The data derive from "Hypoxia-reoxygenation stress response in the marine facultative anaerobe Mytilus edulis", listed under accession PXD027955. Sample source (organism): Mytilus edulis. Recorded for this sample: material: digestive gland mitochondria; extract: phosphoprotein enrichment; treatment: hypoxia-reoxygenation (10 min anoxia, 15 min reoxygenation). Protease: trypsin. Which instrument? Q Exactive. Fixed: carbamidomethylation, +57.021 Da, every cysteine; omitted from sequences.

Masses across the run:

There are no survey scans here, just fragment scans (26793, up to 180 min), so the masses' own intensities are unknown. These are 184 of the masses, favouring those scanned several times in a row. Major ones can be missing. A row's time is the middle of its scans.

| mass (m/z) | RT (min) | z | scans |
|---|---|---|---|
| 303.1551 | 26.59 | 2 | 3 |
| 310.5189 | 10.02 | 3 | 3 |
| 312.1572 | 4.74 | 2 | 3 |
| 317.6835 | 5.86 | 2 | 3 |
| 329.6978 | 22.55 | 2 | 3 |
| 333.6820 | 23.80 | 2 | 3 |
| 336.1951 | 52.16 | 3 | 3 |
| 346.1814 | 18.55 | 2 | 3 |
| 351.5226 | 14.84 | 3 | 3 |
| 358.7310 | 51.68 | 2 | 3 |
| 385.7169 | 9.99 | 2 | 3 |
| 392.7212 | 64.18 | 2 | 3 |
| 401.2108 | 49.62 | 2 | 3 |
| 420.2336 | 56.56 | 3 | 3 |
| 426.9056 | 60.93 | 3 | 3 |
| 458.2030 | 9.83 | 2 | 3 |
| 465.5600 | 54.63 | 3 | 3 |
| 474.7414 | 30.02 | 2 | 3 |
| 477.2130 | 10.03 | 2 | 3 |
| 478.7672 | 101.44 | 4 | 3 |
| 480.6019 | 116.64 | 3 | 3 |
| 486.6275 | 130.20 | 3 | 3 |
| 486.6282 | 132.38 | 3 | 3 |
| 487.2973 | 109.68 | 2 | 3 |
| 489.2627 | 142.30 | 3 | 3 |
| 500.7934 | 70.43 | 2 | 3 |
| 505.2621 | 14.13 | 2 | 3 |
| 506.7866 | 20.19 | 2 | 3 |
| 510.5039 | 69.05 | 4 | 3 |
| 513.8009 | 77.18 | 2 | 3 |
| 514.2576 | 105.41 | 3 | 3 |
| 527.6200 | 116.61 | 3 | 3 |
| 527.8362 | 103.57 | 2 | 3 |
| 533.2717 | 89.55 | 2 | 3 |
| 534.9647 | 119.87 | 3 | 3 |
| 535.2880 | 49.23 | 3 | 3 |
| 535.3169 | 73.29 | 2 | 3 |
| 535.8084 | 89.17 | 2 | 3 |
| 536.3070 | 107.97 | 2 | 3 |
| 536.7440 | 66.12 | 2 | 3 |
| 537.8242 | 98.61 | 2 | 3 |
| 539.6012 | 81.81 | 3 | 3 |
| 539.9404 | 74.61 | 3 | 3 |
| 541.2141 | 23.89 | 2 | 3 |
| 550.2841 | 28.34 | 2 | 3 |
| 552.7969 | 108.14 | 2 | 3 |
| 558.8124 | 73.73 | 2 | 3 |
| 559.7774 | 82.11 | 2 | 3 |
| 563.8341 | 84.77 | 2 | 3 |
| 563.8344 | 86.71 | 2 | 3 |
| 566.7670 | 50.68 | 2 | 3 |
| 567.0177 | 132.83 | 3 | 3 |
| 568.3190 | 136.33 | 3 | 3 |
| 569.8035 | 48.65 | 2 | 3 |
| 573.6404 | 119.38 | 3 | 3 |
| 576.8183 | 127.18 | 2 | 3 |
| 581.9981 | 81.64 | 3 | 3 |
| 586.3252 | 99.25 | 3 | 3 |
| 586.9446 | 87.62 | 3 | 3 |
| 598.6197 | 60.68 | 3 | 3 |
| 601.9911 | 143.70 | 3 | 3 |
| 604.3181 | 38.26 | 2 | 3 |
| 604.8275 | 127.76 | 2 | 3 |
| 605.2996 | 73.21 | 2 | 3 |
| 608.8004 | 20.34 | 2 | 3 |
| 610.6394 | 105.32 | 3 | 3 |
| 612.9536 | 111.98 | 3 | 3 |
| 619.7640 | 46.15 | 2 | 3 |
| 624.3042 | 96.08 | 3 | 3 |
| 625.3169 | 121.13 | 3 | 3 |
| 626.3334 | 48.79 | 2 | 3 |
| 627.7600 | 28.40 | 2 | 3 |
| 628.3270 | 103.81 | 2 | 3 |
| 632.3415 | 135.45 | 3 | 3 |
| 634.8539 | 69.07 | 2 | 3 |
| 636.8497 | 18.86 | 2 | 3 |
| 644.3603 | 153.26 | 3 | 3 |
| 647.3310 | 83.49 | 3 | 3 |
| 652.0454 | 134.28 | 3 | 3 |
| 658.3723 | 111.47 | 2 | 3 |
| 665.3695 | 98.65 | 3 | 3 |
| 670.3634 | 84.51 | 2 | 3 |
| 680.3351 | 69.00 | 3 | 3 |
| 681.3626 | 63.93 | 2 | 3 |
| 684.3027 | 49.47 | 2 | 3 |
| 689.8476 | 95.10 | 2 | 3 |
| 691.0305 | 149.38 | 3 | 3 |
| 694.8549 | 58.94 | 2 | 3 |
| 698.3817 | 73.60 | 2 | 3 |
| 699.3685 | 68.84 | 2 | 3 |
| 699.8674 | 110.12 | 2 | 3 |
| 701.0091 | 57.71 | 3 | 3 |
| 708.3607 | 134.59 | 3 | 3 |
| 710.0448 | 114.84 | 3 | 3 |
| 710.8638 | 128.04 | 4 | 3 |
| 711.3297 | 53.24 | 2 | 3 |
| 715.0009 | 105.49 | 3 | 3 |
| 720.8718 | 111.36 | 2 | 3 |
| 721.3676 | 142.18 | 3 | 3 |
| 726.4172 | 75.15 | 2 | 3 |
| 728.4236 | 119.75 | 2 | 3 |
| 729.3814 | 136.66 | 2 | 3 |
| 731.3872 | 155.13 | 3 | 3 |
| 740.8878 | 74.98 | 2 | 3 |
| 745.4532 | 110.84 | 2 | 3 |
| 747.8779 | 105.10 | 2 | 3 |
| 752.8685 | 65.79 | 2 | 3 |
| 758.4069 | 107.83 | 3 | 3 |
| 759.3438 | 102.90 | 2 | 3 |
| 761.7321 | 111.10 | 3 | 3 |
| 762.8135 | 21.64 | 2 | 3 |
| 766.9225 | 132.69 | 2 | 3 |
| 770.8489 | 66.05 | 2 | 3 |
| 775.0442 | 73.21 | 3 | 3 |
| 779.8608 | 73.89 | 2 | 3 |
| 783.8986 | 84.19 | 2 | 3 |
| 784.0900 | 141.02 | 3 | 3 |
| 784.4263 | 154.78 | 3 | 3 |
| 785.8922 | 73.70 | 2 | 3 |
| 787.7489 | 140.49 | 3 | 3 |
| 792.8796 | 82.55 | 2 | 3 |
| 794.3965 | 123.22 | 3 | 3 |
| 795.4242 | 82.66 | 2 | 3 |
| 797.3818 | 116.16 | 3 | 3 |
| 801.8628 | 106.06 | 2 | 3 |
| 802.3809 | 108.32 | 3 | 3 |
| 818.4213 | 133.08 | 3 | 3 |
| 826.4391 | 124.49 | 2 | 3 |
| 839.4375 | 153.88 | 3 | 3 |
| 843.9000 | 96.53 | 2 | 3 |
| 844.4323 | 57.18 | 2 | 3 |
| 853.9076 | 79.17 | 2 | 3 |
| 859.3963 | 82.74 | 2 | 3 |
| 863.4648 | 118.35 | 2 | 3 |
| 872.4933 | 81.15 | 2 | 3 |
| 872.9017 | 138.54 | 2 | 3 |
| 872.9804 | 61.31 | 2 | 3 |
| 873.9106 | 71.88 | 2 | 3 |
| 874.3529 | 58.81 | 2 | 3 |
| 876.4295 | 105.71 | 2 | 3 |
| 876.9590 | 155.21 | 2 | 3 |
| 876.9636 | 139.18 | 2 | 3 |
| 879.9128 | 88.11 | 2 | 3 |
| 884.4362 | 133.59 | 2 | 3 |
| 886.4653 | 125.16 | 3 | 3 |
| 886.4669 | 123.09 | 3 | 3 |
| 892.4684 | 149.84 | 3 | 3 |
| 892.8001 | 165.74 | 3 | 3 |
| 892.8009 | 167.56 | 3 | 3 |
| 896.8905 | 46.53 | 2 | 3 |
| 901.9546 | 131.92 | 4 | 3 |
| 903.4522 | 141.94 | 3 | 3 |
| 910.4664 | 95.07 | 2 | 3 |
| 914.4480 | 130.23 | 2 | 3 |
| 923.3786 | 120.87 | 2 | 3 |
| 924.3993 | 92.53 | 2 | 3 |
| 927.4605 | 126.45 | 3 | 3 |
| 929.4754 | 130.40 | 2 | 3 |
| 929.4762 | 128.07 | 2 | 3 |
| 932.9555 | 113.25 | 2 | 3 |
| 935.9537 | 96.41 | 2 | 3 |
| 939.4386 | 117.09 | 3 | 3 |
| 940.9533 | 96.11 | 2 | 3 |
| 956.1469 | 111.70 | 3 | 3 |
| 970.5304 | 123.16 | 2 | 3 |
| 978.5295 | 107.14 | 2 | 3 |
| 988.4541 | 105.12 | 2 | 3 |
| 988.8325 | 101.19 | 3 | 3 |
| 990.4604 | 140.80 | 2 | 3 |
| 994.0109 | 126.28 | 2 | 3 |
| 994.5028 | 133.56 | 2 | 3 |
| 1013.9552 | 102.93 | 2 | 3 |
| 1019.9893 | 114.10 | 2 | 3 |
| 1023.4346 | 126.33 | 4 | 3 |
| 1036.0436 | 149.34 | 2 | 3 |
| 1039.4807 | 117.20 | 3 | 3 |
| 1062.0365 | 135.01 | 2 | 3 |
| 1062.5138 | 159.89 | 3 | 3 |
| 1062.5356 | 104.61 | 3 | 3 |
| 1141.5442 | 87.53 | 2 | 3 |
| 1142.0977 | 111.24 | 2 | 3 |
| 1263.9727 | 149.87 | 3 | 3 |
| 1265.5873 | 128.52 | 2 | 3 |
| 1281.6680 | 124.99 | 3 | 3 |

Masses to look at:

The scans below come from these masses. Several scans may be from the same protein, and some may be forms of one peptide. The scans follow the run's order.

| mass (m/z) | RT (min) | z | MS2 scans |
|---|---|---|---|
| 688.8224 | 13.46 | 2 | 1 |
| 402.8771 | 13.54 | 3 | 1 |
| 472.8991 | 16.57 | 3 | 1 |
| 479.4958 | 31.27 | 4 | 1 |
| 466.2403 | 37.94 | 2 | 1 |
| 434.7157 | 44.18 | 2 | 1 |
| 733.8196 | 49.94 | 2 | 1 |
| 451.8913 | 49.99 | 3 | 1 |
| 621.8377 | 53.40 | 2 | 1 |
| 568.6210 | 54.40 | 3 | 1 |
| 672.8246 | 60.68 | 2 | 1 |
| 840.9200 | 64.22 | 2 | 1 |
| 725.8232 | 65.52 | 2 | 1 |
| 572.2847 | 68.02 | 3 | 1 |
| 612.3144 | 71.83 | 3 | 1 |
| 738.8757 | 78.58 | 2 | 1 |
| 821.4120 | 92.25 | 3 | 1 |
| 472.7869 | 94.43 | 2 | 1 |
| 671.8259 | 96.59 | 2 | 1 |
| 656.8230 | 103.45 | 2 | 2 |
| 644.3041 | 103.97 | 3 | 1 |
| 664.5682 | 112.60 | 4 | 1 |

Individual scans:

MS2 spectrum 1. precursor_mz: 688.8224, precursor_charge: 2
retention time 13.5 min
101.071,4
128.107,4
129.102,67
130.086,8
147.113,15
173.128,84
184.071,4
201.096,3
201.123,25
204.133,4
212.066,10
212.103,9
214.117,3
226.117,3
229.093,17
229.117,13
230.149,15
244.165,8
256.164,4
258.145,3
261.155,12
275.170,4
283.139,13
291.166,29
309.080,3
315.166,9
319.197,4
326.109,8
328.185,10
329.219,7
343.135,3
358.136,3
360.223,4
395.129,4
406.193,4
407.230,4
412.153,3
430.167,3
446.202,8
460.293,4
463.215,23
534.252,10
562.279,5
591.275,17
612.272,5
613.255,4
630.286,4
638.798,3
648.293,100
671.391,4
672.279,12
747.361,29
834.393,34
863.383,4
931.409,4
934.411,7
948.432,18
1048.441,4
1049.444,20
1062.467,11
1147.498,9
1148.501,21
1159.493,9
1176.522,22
Fragment ions: y1 at 147.113, y2 at 204.133, y3 at 291.166, y4 at 406.193, y5 at 463.215, y6 at 534.252, y7 at 591.275, y8 at 648.293, y9 at 747.361, y10 at 834.393, y11 at 948.432, y13 at 1176.522, b2 at 201.123, b3 at 315.166, b6 at 630.286, y1-H2O at 129.102, y1-NH3 at 130.086, y11-NH3 at 931.409, y13-NH3 at 1159.493, b6-H2O at 612.272, b6-NH3 at 613.255, a2 at 173.128, int NN-CO at 201.096, int VN at 214.117, int NN at 229.093, int NNN at 343.135, int NNNS at 430.167
Match: TVNNNSVGGAGDSGK [high, 99%]
Source protein: Microtubule-associated protein RP/EB family member 1 (MEDL_23786, A0A8S3RY54)

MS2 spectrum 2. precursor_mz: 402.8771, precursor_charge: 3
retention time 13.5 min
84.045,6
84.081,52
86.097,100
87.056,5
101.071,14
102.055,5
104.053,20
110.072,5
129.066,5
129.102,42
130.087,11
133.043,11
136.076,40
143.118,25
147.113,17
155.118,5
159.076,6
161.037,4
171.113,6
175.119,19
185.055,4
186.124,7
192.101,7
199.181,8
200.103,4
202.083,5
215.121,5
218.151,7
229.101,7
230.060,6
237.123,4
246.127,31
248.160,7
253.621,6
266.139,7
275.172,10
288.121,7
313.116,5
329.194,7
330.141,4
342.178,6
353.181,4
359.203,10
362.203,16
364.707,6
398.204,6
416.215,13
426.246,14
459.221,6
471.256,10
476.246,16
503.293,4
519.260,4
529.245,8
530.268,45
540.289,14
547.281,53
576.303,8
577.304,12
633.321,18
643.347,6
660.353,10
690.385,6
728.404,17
Fragment ions: y1 at 147.113, y2 at 218.151, y3 at 275.172, y4 at 362.203, y5 at 476.246, y6 at 547.281, b4 at 416.215, y1-H2O at 129.102, y1-NH3 at 130.087, y5-NH3 at 459.221, y7-NH3 at 643.347, b4-H2O at 398.204, b5-H2O at 529.245, int SAE at 288.121, int ANSG at 330.141, immonium E-H2O at 84.045, immonium K-NH3 at 84.081, immonium L/I at 86.097, immonium N at 87.056, immonium E at 102.055, immonium M at 104.053
Match: KSAEMIANSGAK [high, 99%]
Source protein: TOM70 (MEDL_47687, A0A8S3U2T2)

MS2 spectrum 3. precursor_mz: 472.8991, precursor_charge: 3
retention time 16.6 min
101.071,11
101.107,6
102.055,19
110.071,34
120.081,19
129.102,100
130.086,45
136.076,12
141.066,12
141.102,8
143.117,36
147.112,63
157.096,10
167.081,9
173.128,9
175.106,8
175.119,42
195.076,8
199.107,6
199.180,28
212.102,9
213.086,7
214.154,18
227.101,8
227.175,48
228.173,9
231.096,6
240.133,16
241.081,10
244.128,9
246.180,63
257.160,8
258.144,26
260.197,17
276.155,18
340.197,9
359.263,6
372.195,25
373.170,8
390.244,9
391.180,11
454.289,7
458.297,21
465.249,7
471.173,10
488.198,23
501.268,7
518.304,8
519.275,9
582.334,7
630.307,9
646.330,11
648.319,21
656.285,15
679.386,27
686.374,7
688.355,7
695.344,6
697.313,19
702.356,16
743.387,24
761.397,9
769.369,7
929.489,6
Fragment ions: y1 at 147.112, y2 at 276.155, y3 at 391.180, y4 at 519.275, y5 at 648.319, y6 at 761.397, y8 at 929.489, y8++ at 465.249, b2 at 244.128, b4 at 488.198, b6 at 656.285, b7 at 769.369, y1-H2O at 129.102, y1-NH3 at 130.086, y2-H2O at 258.144, y3-H2O at 373.170, y4-H2O at 501.268, y5-H2O at 630.307, y6-H2O at 743.387, y6-H2O++ at 372.195, b2-NH3 at 227.101, b4-NH3 at 471.173, a1 at 101.107, immonium E at 102.055
Match: KDDEPAIEKDEK [high, 99%]
Source protein: Sperm-associated antigen 17 (MEDL_44342, A0A8S3TML4)

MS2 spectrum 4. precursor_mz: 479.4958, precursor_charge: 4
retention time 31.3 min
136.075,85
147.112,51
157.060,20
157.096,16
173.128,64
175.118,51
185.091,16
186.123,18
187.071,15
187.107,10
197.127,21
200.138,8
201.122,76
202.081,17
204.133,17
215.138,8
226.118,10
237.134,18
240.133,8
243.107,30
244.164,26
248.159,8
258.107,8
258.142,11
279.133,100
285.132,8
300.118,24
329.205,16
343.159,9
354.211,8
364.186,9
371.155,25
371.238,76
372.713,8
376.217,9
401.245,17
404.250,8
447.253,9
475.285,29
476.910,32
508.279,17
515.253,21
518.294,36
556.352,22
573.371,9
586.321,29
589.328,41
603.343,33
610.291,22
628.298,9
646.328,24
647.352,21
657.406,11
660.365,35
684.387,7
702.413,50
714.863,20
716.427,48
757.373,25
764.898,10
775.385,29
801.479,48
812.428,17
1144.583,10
Fragment ions: y1 at 175.118, y3 at 371.238, y3++ at 186.123, y5 at 556.352, y6 at 657.406, y6++ at 329.205, y9++ at 508.279, y10 at 1144.583, y11++ at 646.328, y12++ at 714.863, y12+++ at 476.910, b2 at 202.081, y3-NH3 at 354.211, b4-NH3 at 371.155
Match: SNSVVHFEKDDTGKPVR [high, 99%]
Source protein: Sperm-associated antigen 17 (MEDL_44342, A0A8S3TML4)

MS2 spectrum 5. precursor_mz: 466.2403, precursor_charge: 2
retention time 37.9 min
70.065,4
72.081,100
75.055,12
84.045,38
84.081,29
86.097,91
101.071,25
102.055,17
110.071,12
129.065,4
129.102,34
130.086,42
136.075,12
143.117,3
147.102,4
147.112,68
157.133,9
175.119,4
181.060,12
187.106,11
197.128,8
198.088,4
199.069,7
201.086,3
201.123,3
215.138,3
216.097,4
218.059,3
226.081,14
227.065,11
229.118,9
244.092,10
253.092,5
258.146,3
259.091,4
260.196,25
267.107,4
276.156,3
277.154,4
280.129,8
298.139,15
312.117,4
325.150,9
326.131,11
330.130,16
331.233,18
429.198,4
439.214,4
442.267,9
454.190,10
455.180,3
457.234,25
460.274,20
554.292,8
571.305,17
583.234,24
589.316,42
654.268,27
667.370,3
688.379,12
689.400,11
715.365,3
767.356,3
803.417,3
Fragment ions: y1 at 147.112, y2 at 260.196, y3 at 331.233, y4 at 460.274, y5 at 589.316, y6 at 688.379, y7 at 803.417, b2 at 244.092, y1-H2O at 129.102, y1-NH3 at 130.086, y4-H2O at 442.267, y5-H2O at 571.305, b2-H2O at 226.081, b2-NH3 at 227.065, b3-H2O at 325.150, b3-NH3 at 326.131, b4-H2O at 454.190, b4-NH3 at 455.180, b5-H2O at 583.234, b6-H2O at 654.268, b7-H2O at 767.356, a1 at 101.071, a2 at 216.097, parent-H2O++ at 457.234, int EA at 201.086, int VE-CO at 201.123, int VE at 229.118, int EE at 259.091, int EEA-H2O at 312.117, int EEA at 330.130, int VEEA at 429.198, immonium V at 72.081, immonium E-H2O at 84.045, immonium K-NH3 at 84.081, immonium L/I at 86.097, immonium E at 102.055
Match: QDVEEAIK [high, 99%]
Source protein: TOM70 (MEDL_47687, A0A8S3U2T2)

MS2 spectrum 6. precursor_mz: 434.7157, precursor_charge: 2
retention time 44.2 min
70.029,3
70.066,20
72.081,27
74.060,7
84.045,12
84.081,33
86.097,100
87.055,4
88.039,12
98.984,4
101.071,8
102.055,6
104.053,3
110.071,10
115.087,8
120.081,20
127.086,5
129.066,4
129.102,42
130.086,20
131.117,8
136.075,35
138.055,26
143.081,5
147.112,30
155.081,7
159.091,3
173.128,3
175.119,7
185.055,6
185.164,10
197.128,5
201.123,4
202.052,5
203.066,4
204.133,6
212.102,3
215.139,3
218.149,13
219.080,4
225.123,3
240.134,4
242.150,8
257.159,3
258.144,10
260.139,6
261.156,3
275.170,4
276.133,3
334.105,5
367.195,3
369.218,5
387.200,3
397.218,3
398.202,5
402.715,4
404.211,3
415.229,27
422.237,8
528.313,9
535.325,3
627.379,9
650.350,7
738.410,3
Fragment ions: y1 at 147.112, y2 at 275.170, y3 at 422.237, y4 at 535.325, y5 at 650.350, b2 at 219.080, b3 at 334.105, y1-H2O at 129.102, y1-NH3 at 130.086, y2-H2O at 257.159, y2-NH3 at 258.144, b2-CH4SO at 155.081, parent-CH4SO++ at 402.715, immonium Q-NH3 at 84.045, immonium K-NH3 at 84.081, immonium L/I at 86.097, immonium D at 88.039, immonium Q at 101.071, immonium M at 104.053, immonium F at 120.081
Match: AM[+15.9949]DLFQK [high, 99%]
Source protein: TOM70 (MEDL_47687, A0A8S3U2T2)

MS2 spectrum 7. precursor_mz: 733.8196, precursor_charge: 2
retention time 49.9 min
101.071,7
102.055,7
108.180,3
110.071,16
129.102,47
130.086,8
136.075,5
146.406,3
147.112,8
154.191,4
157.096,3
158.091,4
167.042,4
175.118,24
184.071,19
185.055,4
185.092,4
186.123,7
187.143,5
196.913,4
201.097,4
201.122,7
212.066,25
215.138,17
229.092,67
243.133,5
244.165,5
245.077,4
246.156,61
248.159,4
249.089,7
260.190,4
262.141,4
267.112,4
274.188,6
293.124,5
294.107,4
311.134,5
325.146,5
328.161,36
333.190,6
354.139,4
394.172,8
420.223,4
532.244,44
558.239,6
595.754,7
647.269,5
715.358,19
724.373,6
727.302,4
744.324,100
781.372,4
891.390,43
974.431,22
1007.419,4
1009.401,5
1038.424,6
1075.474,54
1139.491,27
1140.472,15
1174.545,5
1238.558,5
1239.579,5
Fragment ions: y1 at 175.118, y2 at 246.156, y5 at 532.244, y6 at 647.269, y7 at 744.324, y8 at 891.390, y9 at 1038.424, y10 at 1139.491, y11 at 1238.558, b2 at 229.092, b3 at 328.161, y1-NH3 at 158.091, y7-NH3 at 727.302, y9-CH4SO at 974.431, y10-CH4SO at 1075.474, y11-CH4SO at 1174.545, b2-NH3 at 212.066, b3-NH3 at 311.134, b5-H2O at 558.239, a2 at 201.097, int VT at 201.122, int TM[+15.9949] at 249.089
Match: NNVTM[+15.9949]FPDNGDAR [high, 99%]
Source protein: TOM70 (MEDL_47687, A0A8S3U2T2)

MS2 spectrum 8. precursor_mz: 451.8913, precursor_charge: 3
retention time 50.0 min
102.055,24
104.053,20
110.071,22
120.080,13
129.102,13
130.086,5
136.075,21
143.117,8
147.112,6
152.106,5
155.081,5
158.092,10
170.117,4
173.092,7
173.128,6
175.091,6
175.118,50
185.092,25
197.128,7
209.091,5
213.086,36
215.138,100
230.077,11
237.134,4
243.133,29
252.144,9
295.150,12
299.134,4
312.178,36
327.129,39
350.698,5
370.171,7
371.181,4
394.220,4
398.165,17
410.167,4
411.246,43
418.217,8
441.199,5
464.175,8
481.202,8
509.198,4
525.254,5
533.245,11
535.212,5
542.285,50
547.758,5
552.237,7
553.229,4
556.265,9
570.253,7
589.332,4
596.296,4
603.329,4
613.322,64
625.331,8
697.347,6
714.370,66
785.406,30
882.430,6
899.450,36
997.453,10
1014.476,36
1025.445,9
Fragment ions: y1 at 175.118, y2 at 312.178, y3 at 411.246, y4 at 542.285, y5 at 613.322, y6 at 714.370, y7 at 785.406, y8 at 899.450, y9 at 1014.476, y10++ at 556.265, y10+++ at 371.181, b2 at 243.133, y1-NH3 at 158.092, y2-NH3 at 295.150, y3-NH3 at 394.220, y4-NH3 at 525.254, y5-NH3 at 596.296, y6-NH3 at 697.347, y8-NH3 at 882.430, y9-NH3 at 997.453, y10-NH3++ at 547.758, a2 at 215.138, int AT-H2O at 155.081, int AT at 173.092, int PD-CO at 185.092, int PD at 213.086, int DN at 230.077, int VH at 237.134, int PDN at 327.129, int PDNA at 398.165, int PDNATA at 570.253, immonium E at 102.055, immonium M at 104.053, immonium H at 110.071
Match: LEPDNATAMVHR [high, 99%]
Source protein: TOM70 (MEDL_47687, A0A8S3U2T2)

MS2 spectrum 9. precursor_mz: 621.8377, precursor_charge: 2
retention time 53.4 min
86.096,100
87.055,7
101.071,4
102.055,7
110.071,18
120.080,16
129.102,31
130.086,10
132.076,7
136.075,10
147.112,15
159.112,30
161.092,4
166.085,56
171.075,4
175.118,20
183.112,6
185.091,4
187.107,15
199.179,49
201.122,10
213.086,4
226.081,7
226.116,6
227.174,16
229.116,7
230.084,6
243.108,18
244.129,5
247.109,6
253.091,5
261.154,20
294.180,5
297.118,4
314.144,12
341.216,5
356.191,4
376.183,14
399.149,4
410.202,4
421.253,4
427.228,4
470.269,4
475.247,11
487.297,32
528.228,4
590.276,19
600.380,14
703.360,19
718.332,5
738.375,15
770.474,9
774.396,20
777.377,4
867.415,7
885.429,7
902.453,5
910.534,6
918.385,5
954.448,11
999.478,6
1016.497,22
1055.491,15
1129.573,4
Fragment ions: y1 at 147.112, y2 at 261.154, y3 at 376.183, y4 at 475.247, y5 at 590.276, y6 at 703.360, y7 at 774.396, y8 at 902.453, y9 at 1016.497, y10 at 1129.573, b2 at 227.174, b3 at 341.216, y1-H2O at 129.102, y1-NH3 at 130.086, y2-NH3 at 244.129, y8-NH3 at 885.429, y9-NH3 at 999.478, a2 at 199.179, int ID-CO at 201.122, int ID at 229.116, int NQ at 243.108, int NQA at 314.144, int INQ at 356.191, int INQA at 427.228, immonium L/I at 86.096, immonium N at 87.055, immonium Q at 101.071
Match: IINQAIDVDNK [high, 99%]
Source protein: TOM70 (MEDL_47687, A0A8S3U2T2)

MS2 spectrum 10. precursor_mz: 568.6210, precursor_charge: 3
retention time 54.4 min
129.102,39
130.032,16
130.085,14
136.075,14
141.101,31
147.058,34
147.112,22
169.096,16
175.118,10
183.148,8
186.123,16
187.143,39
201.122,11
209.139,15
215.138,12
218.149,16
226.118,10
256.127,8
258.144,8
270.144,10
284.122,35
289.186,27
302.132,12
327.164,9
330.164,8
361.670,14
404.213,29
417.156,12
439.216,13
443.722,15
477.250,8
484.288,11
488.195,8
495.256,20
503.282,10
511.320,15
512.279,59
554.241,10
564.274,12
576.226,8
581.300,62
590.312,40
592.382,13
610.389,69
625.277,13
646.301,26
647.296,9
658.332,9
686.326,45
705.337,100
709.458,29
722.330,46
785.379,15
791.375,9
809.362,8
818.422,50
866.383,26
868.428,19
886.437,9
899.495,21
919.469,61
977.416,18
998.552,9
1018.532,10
Fragment ions: none made
Match: unassigned

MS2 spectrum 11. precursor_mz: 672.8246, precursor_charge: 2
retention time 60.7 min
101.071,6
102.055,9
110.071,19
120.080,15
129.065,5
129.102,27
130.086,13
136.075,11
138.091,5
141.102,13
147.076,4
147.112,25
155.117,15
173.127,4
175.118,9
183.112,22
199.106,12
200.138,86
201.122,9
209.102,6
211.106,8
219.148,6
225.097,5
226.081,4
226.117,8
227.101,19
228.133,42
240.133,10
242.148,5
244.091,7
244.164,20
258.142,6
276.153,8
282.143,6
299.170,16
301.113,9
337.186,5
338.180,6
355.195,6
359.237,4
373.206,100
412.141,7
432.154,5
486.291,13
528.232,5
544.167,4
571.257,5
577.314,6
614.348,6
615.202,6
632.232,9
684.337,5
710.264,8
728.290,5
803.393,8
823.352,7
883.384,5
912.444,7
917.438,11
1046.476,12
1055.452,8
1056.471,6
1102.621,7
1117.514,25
Fragment ions: y1 at 147.112, y2 at 276.153, y3 at 373.206, y4 at 486.291, y7 at 803.393, y8 at 917.438, y9 at 1046.476, y10 at 1117.514, b2 at 228.133, b3 at 299.170, y1-H2O at 129.102, y1-NH3 at 130.086, y2-H2O at 258.142, y3-H2O at 355.195, b2-NH3 at 211.106, b3-NH3 at 282.143, a2 at 200.138, int PE-CO at 199.106, int EN-H2O at 226.081, int PE at 227.101, int EN at 244.091, int NEG at 301.113, int NEGM at 432.154, immonium E at 102.055
Match: NLAENEGMIPEK [high, 99%]
Source protein: MRPS35 (MEDL_56066, A0A8S3UMS9)

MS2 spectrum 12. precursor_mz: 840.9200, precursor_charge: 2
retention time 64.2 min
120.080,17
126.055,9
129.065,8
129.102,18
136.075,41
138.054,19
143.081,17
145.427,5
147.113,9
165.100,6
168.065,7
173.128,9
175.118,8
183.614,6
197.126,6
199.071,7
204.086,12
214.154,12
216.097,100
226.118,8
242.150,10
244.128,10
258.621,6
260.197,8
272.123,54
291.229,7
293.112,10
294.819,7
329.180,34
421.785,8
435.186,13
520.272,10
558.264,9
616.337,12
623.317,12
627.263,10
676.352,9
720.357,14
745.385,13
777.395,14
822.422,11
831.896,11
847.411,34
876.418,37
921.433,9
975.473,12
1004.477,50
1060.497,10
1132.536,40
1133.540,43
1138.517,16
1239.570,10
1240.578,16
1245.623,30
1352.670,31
Fragment ions: y1 at 147.113, y2 at 260.197, y7 at 847.411, y8 at 975.473, y10 at 1239.570, y11 at 1352.670, b2 at 216.097, b3 at 329.180, y1-H2O at 129.102, b2-NH3 at 199.071, immonium Y at 136.075
Match: SQILTYQSENEQLK [fairly high, 90%]
Source protein: Bromo domain-containing protein (MEDL_52584, A0A8S3U421)

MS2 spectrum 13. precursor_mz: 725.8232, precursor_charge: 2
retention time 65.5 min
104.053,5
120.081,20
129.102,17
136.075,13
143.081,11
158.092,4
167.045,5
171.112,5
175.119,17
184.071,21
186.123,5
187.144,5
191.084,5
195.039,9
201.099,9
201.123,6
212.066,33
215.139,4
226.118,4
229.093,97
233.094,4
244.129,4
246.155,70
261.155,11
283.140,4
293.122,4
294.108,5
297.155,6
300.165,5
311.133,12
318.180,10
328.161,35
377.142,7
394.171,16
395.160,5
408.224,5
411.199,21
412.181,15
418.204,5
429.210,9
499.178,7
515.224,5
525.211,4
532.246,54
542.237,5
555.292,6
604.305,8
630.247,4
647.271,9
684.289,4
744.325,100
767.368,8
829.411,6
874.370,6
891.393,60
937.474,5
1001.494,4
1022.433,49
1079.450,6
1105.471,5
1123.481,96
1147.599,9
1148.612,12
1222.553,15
Against scan 7, this peptide measures about 15.99 Da lighter. Shared peaks include scan 7's b2, b3, y1, y2, y5, y6, y7 and y8. Shifted by that mass: that scan's y9 to 1022.433, y10 to 1123.481, y11 to 1222.553.
Fragment ions: y1 at 175.119, y2 at 246.155, y4 at 418.204, y5 at 532.246, y6 at 647.271, y7 at 744.325, y8 at 891.393, y9 at 1022.433, y10 at 1123.481, y11 at 1222.553, b2 at 229.093, b3 at 328.161, b4 at 429.210, y1-NH3 at 158.092, y5-NH3 at 515.224, y6-NH3 at 630.247, y8-NH3 at 874.370, y10-H2O at 1105.471, b2-NH3 at 212.066, b3-NH3 at 311.133, b4-H2O at 411.199, b4-NH3 at 412.181, b5-H2O at 542.237, a2 at 201.099, a3 at 300.165, int VT at 201.123, int TM at 233.094, int PDNGD at 499.178, immonium M at 104.053, immonium F at 120.081
Match: NNVTMFPDNGDAR [high, 99%]
Source protein: TOM70 (MEDL_47687, A0A8S3U2T2)

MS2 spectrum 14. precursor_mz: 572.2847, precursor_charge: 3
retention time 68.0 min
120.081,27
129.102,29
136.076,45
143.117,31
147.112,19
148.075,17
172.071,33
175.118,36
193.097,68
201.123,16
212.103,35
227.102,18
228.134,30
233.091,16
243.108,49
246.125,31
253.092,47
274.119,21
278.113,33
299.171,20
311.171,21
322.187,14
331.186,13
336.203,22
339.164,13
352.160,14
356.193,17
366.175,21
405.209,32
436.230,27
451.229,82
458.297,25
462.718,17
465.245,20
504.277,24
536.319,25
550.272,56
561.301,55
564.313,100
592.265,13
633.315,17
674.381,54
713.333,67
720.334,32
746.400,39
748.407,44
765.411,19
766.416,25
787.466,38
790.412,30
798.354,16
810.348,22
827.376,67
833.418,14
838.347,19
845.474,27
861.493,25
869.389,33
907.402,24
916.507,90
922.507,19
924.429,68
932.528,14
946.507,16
Fragment ions: y1 at 175.118, y2 at 322.187, y3 at 436.230, y4 at 550.272, y5 at 713.333, y6 at 827.376, y7 at 924.429, y7++ at 462.718, b3 at 336.203, b4 at 451.229, b5 at 564.313, b6++ at 331.186, b7 at 790.412, y6-NH3 at 810.348, y7-NH3 at 907.402, a5 at 536.319, int VHD at 352.160, int HDL at 366.175, int VHDL at 465.245, immonium F at 120.081, immonium Y at 136.076
Match: VVHDLPEPNYNNFR selected as M+1 [high, 99%]
Source protein: ARHGAP44 (MEDL_34621, A0A8S3SK59)

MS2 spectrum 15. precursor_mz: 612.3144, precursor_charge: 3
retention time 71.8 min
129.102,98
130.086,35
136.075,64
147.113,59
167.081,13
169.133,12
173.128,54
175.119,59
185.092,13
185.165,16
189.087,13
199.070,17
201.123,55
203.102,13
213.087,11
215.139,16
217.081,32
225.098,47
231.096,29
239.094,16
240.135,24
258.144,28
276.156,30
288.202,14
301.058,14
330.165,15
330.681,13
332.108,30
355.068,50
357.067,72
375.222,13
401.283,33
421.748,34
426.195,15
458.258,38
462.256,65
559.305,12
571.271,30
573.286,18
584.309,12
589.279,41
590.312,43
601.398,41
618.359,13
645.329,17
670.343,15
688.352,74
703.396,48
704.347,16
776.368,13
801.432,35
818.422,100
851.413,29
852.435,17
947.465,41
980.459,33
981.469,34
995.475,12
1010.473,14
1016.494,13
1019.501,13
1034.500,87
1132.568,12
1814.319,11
Fragment ions: y1 at 147.113, y2 at 276.156, y3 at 375.222, y4 at 462.256, y5 at 590.312, y6 at 703.396, y7 at 818.422, y8 at 947.465, y9 at 1034.500, b2 at 231.096, b5 at 589.279, b6 at 688.352, b7 at 801.432, y1-H2O at 129.102, y1-NH3 at 130.086, y2-H2O at 258.144, y5-NH3 at 573.286, y9-H2O at 1016.494, b2-H2O at 213.087, b5-H2O at 571.271, b6-H2O at 670.343, a2 at 203.102, int LS-CO at 173.128, int SE-CO at 189.087, int SE-H2O at 199.070, int LS at 201.123, int SE at 217.081, int TEV at 330.165, int SED at 332.108, int KTEV at 458.258
Match: TEKTEVLSEDLQSVEK [high, 99%]
Source protein: ARHGAP44 (MEDL_34621, A0A8S3SK59)

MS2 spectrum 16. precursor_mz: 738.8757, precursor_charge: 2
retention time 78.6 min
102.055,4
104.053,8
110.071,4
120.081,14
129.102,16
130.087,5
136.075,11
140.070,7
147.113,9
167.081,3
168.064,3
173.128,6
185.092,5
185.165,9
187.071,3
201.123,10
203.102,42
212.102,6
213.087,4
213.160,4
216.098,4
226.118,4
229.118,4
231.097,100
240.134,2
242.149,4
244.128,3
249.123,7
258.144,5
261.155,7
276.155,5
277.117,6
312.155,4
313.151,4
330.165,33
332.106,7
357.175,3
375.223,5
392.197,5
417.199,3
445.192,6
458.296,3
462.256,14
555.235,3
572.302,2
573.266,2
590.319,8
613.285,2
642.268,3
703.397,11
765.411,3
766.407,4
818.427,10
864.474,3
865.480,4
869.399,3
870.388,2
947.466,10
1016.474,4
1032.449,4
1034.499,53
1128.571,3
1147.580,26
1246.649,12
Compared with scan 15, this peptide measures about 358.18 Da lighter. The peaks in common include scan 15's y2, y3, y4, y5, y6, y7, y8 and y9. Shifted by that mass: that scan's b6 to 330.165 (b3 here).
Fragment ions: y1 at 147.113, y2 at 276.155, y3 at 375.223, y4 at 462.256, y5 at 590.319, y6 at 703.397, y7 at 818.427, y8 at 947.466, y9 at 1034.499, y10 at 1147.580, y11 at 1246.649, b2 at 231.097, b3 at 330.165, y1-H2O at 129.102, y1-NH3 at 130.087, y2-H2O at 258.144, y5-H2O at 572.302, b2-H2O at 213.087, b3-H2O at 312.155, a2 at 203.102, int LS-CO at 173.128, int VL-CO at 185.165, int LS at 201.123, int VL at 213.160, int QS at 216.098, int EV at 229.118, int LQ at 242.149, int SED at 332.106, int DLQ at 357.175, int LSED at 445.192, immonium E at 102.055
Match: TEVLSEDLQSVEK [high, 99%]
Source protein: ARHGAP44 (MEDL_34621, A0A8S3SK59)

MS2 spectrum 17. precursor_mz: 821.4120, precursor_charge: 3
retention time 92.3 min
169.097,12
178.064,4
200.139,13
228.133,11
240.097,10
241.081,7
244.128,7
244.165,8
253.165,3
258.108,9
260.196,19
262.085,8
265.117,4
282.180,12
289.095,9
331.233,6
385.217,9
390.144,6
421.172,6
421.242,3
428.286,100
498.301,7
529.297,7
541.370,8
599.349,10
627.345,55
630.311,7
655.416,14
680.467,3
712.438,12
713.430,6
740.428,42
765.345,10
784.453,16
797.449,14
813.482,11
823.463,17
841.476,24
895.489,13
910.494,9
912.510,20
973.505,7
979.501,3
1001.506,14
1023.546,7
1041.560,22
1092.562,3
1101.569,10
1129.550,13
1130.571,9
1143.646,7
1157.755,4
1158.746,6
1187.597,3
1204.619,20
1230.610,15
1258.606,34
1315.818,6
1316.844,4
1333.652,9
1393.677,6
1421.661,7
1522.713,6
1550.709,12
Fragment ions: y2 at 260.196, y3 at 331.233, y4 at 428.286, y5 at 541.370, y6 at 655.416, y7 at 784.453, y8 at 912.510, y9 at 1041.560, y10 at 1204.619, y11 at 1333.652, b3 at 385.217, b4 at 498.301, b5 at 627.345, b6 at 740.428, b7 at 841.476, b7++ at 421.242, b8 at 1001.506, b10 at 1258.606, b11 at 1421.661, b12 at 1550.709, y8-NH3 at 895.489, y9-H2O at 1023.546, y10-NH3 at 1187.597, b2-NH3 at 253.165, b7-H2O at 823.463, a5 at 599.349, a7 at 813.482, a8 at 973.505, a10 at 1230.610, a11 at 1393.677, a12 at 1522.713, int PA at 169.097, int NL-CO at 200.139, int NL at 228.133, int QE-H2O at 240.097, int QE at 258.108, int TC at 262.085, int LPA at 282.180, int CQ at 289.095, int TCQ at 390.144, int QEY at 421.172
Match: LRDIEITCQEYEQENLPALK [high, 99%]
Source protein: Microtubule-associated protein RP/EB family member 1 (MEDL_23786, A0A8S3RY54)

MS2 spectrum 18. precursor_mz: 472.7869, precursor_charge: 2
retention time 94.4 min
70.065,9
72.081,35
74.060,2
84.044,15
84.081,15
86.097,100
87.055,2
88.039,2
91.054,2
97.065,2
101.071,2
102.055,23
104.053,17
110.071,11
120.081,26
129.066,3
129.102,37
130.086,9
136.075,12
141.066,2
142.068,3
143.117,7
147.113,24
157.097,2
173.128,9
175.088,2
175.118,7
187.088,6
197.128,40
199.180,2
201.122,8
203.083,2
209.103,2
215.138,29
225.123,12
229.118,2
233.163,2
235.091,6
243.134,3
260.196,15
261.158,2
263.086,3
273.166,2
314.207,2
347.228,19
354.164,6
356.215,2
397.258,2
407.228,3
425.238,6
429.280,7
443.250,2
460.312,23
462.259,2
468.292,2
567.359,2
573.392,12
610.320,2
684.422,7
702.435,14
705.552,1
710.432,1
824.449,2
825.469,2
Fragment ions: y1 at 147.113, y2 at 260.196, y3 at 347.228, y4 at 460.312, y5 at 573.392, y6 at 702.435, b2 at 243.134, y1-H2O at 129.102, y1-NH3 at 130.086, y6-H2O at 684.422, b2-H2O at 225.123, b3-H2O at 354.164, a1 at 102.055, a2 at 215.138, int LS-CO at 173.128, int LS at 201.122, int ILS at 314.207, int LEI at 356.215, int EILS at 443.250, immonium E-H2O at 84.044, immonium K-NH3 at 84.081, immonium L/I at 86.097
Match: ELEILSIK [high, 99%]
Source protein: TIR domain-containing protein (MEDL_62846, A0A8S3UYS8)

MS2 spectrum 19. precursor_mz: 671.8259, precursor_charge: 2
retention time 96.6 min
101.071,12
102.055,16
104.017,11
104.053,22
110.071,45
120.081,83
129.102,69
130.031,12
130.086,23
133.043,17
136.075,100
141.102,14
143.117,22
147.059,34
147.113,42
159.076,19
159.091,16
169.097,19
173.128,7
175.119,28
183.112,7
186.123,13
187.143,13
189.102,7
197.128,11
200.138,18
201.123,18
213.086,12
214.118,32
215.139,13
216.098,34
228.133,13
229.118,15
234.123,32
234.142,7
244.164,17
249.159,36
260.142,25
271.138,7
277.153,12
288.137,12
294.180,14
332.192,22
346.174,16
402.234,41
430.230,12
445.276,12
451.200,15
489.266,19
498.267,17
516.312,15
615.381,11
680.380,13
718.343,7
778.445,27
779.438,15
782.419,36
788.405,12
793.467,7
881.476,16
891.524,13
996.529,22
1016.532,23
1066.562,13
Fragment ions: y1 at 147.113, y2 at 294.180, y4 at 498.267, y7 at 782.419, y8 at 881.476, b2 at 159.076, b3 at 216.098, y1-H2O at 129.102, y1-NH3 at 130.086, y2-NH3 at 277.153, immonium Q at 101.071, immonium M at 104.053, immonium F at 120.081
Match: TGGMDVGQVGFFK [high, 99%]
Source protein: Coiled-coil domain-containing protein 25 (MEDL_51347, A0A8S3U6X9)

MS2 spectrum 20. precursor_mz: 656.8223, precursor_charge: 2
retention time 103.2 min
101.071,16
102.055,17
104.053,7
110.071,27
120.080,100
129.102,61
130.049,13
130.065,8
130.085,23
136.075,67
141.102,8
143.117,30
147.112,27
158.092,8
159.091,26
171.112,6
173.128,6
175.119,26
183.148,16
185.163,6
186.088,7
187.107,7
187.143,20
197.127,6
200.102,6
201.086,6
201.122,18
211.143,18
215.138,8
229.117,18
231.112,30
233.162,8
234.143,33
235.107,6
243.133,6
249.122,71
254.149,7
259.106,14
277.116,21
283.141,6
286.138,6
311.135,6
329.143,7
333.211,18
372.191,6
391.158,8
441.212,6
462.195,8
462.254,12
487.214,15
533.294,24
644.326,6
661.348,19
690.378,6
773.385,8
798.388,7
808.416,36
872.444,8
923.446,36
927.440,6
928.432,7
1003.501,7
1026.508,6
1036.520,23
Fragment ions: y1 at 147.112, y2 at 234.143, y3 at 333.211, y4 at 462.254, y5 at 533.294, y6 at 661.348, y7 at 808.416, y8 at 923.446, y9 at 1036.520, b2 at 277.116, y1-H2O at 129.102, y1-NH3 at 130.085, y6-NH3 at 644.326, b2-H2O at 259.106, b3-H2O at 372.191, b4-H2O at 487.214, a1 at 102.055, a2 at 249.122, int VS at 187.107, int QA at 200.102, int AE at 201.086, int LD-CO at 201.122, int LD at 229.117, int QAE-H2O at 311.135, int QAE at 329.143, int DFQ at 391.158, int DFQA at 462.195, immonium Q at 101.071, immonium F at 120.080
Match: EFLDFQAEVSK [high, 99%]
Source protein: MICU1 (MEDL_21600, A0A8S3RKA6)

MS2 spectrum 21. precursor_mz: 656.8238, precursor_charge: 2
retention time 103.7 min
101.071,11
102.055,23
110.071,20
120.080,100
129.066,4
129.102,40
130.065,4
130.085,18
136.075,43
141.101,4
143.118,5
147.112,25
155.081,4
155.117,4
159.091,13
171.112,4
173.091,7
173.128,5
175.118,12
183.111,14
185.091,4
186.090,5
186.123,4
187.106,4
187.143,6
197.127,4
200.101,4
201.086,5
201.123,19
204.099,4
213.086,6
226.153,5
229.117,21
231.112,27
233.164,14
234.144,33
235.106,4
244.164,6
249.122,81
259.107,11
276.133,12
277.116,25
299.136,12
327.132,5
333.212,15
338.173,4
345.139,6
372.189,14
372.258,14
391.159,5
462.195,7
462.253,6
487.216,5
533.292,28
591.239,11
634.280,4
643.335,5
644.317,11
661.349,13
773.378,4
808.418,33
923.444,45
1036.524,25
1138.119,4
The same precursor as scan 20. Recurring here: scan 20's y2, y3, y4, y5, y6, y7, y8 and y9.
Fragment ions: y1 at 147.112, y2 at 234.144, y3 at 333.212, y4 at 462.253, y5 at 533.292, y6 at 661.349, y7 at 808.418, y8 at 923.444, y9 at 1036.524, b2 at 277.116, y1-H2O at 129.102, y1-NH3 at 130.085, y6-H2O at 643.335, y6-NH3 at 644.317, b2-H2O at 259.107, b3-H2O at 372.189, b4-H2O at 487.216, b5-H2O at 634.280, a1 at 102.055, a2 at 249.122, int AE-CO at 173.091, int VS at 187.106, int QA at 200.101, int AE at 201.086, int LD-CO at 201.123, int LD at 229.117, int FQ at 276.133, int DFQ at 391.159, int DFQA at 462.195, immonium Q at 101.071, immonium F at 120.080
Match: EFLDFQAEVSK [high, 99%]
Source protein: MICU1 (MEDL_21600, A0A8S3RKA6)

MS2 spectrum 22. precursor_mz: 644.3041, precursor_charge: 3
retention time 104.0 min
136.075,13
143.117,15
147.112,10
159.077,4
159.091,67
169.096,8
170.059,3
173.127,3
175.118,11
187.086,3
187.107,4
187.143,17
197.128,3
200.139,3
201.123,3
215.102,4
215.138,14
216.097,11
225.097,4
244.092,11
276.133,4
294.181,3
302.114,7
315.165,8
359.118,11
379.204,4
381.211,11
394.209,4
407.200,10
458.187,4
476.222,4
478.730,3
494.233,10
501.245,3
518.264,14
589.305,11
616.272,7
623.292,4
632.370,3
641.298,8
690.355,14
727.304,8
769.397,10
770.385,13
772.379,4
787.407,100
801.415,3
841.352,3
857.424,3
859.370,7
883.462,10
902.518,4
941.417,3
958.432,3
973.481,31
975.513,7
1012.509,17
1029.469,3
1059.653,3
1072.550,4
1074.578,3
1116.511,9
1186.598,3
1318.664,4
Fragment ions: y1 at 147.112, y2 at 294.181, y3 at 381.211, y4 at 518.264, y5 at 589.305, y6 at 690.355, y7 at 787.407, y7++ at 394.209, y8 at 973.481, y9 at 1072.550, y10 at 1186.598, b2 at 215.102, b4 at 458.187, b7 at 859.370, b8 at 958.432, y4-NH3 at 501.245, y7-H2O at 769.397, y7-NH3 at 770.385, y8-NH3++ at 478.730, b6-H2O at 727.304, b7-H2O at 841.352, a2 at 187.107, a3 at 315.165, int TN at 216.097, int HS at 225.097, int DQ at 244.092, int DW at 302.114, int DQD at 359.118, int PTAH at 407.200, int PTAHS at 494.233, int PTAHSF at 641.298, immonium W at 159.091
Match: VDQDWTNVWPTAHSFK [fairly high, 90%]
Source protein: MRPS35 (MEDL_56066, A0A8S3UMS9)

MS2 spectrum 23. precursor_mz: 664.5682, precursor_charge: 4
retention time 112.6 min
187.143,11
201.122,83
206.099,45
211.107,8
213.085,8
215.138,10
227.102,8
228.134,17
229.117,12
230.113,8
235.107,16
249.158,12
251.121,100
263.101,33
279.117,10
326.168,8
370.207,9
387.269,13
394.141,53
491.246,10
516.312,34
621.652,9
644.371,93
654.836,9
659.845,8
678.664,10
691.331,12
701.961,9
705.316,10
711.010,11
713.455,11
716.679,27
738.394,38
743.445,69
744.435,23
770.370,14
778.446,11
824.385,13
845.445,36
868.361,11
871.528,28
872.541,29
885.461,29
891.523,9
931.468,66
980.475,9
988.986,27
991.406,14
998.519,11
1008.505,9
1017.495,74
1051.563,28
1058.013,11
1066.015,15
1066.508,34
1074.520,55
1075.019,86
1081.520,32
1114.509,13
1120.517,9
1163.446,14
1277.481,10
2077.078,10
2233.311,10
Fragment ions: y3 at 387.269, y4 at 516.312, y5 at 644.371, y6 at 743.445, y7 at 871.528, y12++ at 738.394, y14++ at 845.445, y16++ at 931.468, y17++ at 988.986, y18++ at 1017.495, y18+++ at 678.664, y19++ at 1074.520, y19+++ at 716.679, b2 at 279.117, b3 at 394.141, y17-NH3++ at 980.475, a2 at 251.121, int DL-CO at 201.122, int LN at 228.134, int DL at 229.117, int FD-CO at 235.107, int FD at 263.101, y19++ isotope at 1075.019
Match: MFDLNGDGDVDRGEFDKVQEIVR selected as M+1 [fairly high, 85%] / MFDLN[+0.9840]GDGDVDRGEFDKVQEIVR [very low, 10%]
Source protein: MICU1 (MEDL_21600, A0A8S3RKA6)

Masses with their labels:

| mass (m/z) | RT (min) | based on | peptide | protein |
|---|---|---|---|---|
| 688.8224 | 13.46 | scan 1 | TVNNNSVGGAGDSGK | Microtubule-associated protein RP/EB family member 1 (A0A8S3RY54) |
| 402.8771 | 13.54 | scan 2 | KSAEMIANSGAK | TOM70 (A0A8S3U2T2) |
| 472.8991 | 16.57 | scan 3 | KDDEPAIEKDEK | Sperm-associated antigen 17 (A0A8S3TML4) |
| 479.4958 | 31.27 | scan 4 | SNSVVHFEKDDTGKPVR | Sperm-associated antigen 17 (A0A8S3TML4) |
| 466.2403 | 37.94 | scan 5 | QDVEEAIK | TOM70 (A0A8S3U2T2) |
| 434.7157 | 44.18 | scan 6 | AM[+15.9949]DLFQK | TOM70 (A0A8S3U2T2) |
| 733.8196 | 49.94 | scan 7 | NNVTM[+15.9949]FPDNGDAR | TOM70 (A0A8S3U2T2) |
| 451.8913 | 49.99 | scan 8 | LEPDNATAMVHR | TOM70 (A0A8S3U2T2) |
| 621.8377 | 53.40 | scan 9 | IINQAIDVDNK | TOM70 (A0A8S3U2T2) |
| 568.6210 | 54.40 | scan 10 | no label | - |
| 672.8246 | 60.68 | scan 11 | NLAENEGMIPEK | MRPS35 (A0A8S3UMS9) |
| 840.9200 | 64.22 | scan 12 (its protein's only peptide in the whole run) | SQILTYQSENEQLK | Bromo domain-containing protein (A0A8S3U421) (rests on one peptide) |
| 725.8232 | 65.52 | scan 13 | NNVTMFPDNGDAR | TOM70 (A0A8S3U2T2) |
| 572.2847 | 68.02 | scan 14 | VVHDLPEPNYNNFR selected as M+1 | ARHGAP44 (A0A8S3SK59) |
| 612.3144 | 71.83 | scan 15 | TEKTEVLSEDLQSVEK | ARHGAP44 (A0A8S3SK59) |
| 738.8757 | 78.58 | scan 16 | TEVLSEDLQSVEK | ARHGAP44 (A0A8S3SK59) |
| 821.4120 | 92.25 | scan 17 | LRDIEITCQEYEQENLPALK | Microtubule-associated protein RP/EB family member 1 (A0A8S3RY54) |
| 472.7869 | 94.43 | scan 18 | ELEILSIK | TIR domain-containing protein (A0A8S3UYS8) |
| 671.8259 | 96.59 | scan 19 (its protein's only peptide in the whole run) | TGGMDVGQVGFFK | Coiled-coil domain-containing protein 25 (A0A8S3U6X9) (rests on one peptide) |
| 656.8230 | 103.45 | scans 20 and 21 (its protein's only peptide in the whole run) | EFLDFQAEVSK | MICU1 (A0A8S3RKA6) (rests on one peptide) |
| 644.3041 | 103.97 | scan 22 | VDQDWTNVWPTAHSFK | MRPS35 (A0A8S3UMS9) |
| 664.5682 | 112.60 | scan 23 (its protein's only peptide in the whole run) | MFDLNGDGDVDRGEFDKVQEIVR selected as M+1 | MICU1 (A0A8S3RKA6) (rests on one peptide) |

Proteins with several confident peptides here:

- Scans 1 and 17: 2 peptides of Microtubule-associated protein RP/EB family member 1 (MEDL_23786, A0A8S3RY54). These scans cover residues 381-395 and 424-443 of its 473 residues.
- Scans 2, 5, 6, 7, 8, 9 and 13: 6 peptides of TOM70 (MEDL_47687, A0A8S3U2T2). These scans cover residues 244-255, 268-280, 306-317, 326-344 and 365-371 of its 415 residues.
- Scans 3 and 4: 2 peptides of Sperm-associated antigen 17 (MEDL_44342, A0A8S3TML4). These scans cover residues 261-272 and 760-776 of its 1317 residues.
- Scans 11 and 22: 2 peptides of MRPS35 (MEDL_56066, A0A8S3UMS9). These scans cover residues 74-89 and 104-115 of its 310 residues.
- Scans 14, 15 and 16: 3 peptides of ARHGAP44 (MEDL_34621, A0A8S3SK59). These scans cover residues 25-40 and 372-385 of its 881 residues.
- Scans 20, 21 and 23: 2 peptides of MICU1 (MEDL_21600, A0A8S3RKA6). These scans cover residues 171-193 and 236-246 of its 418 residues.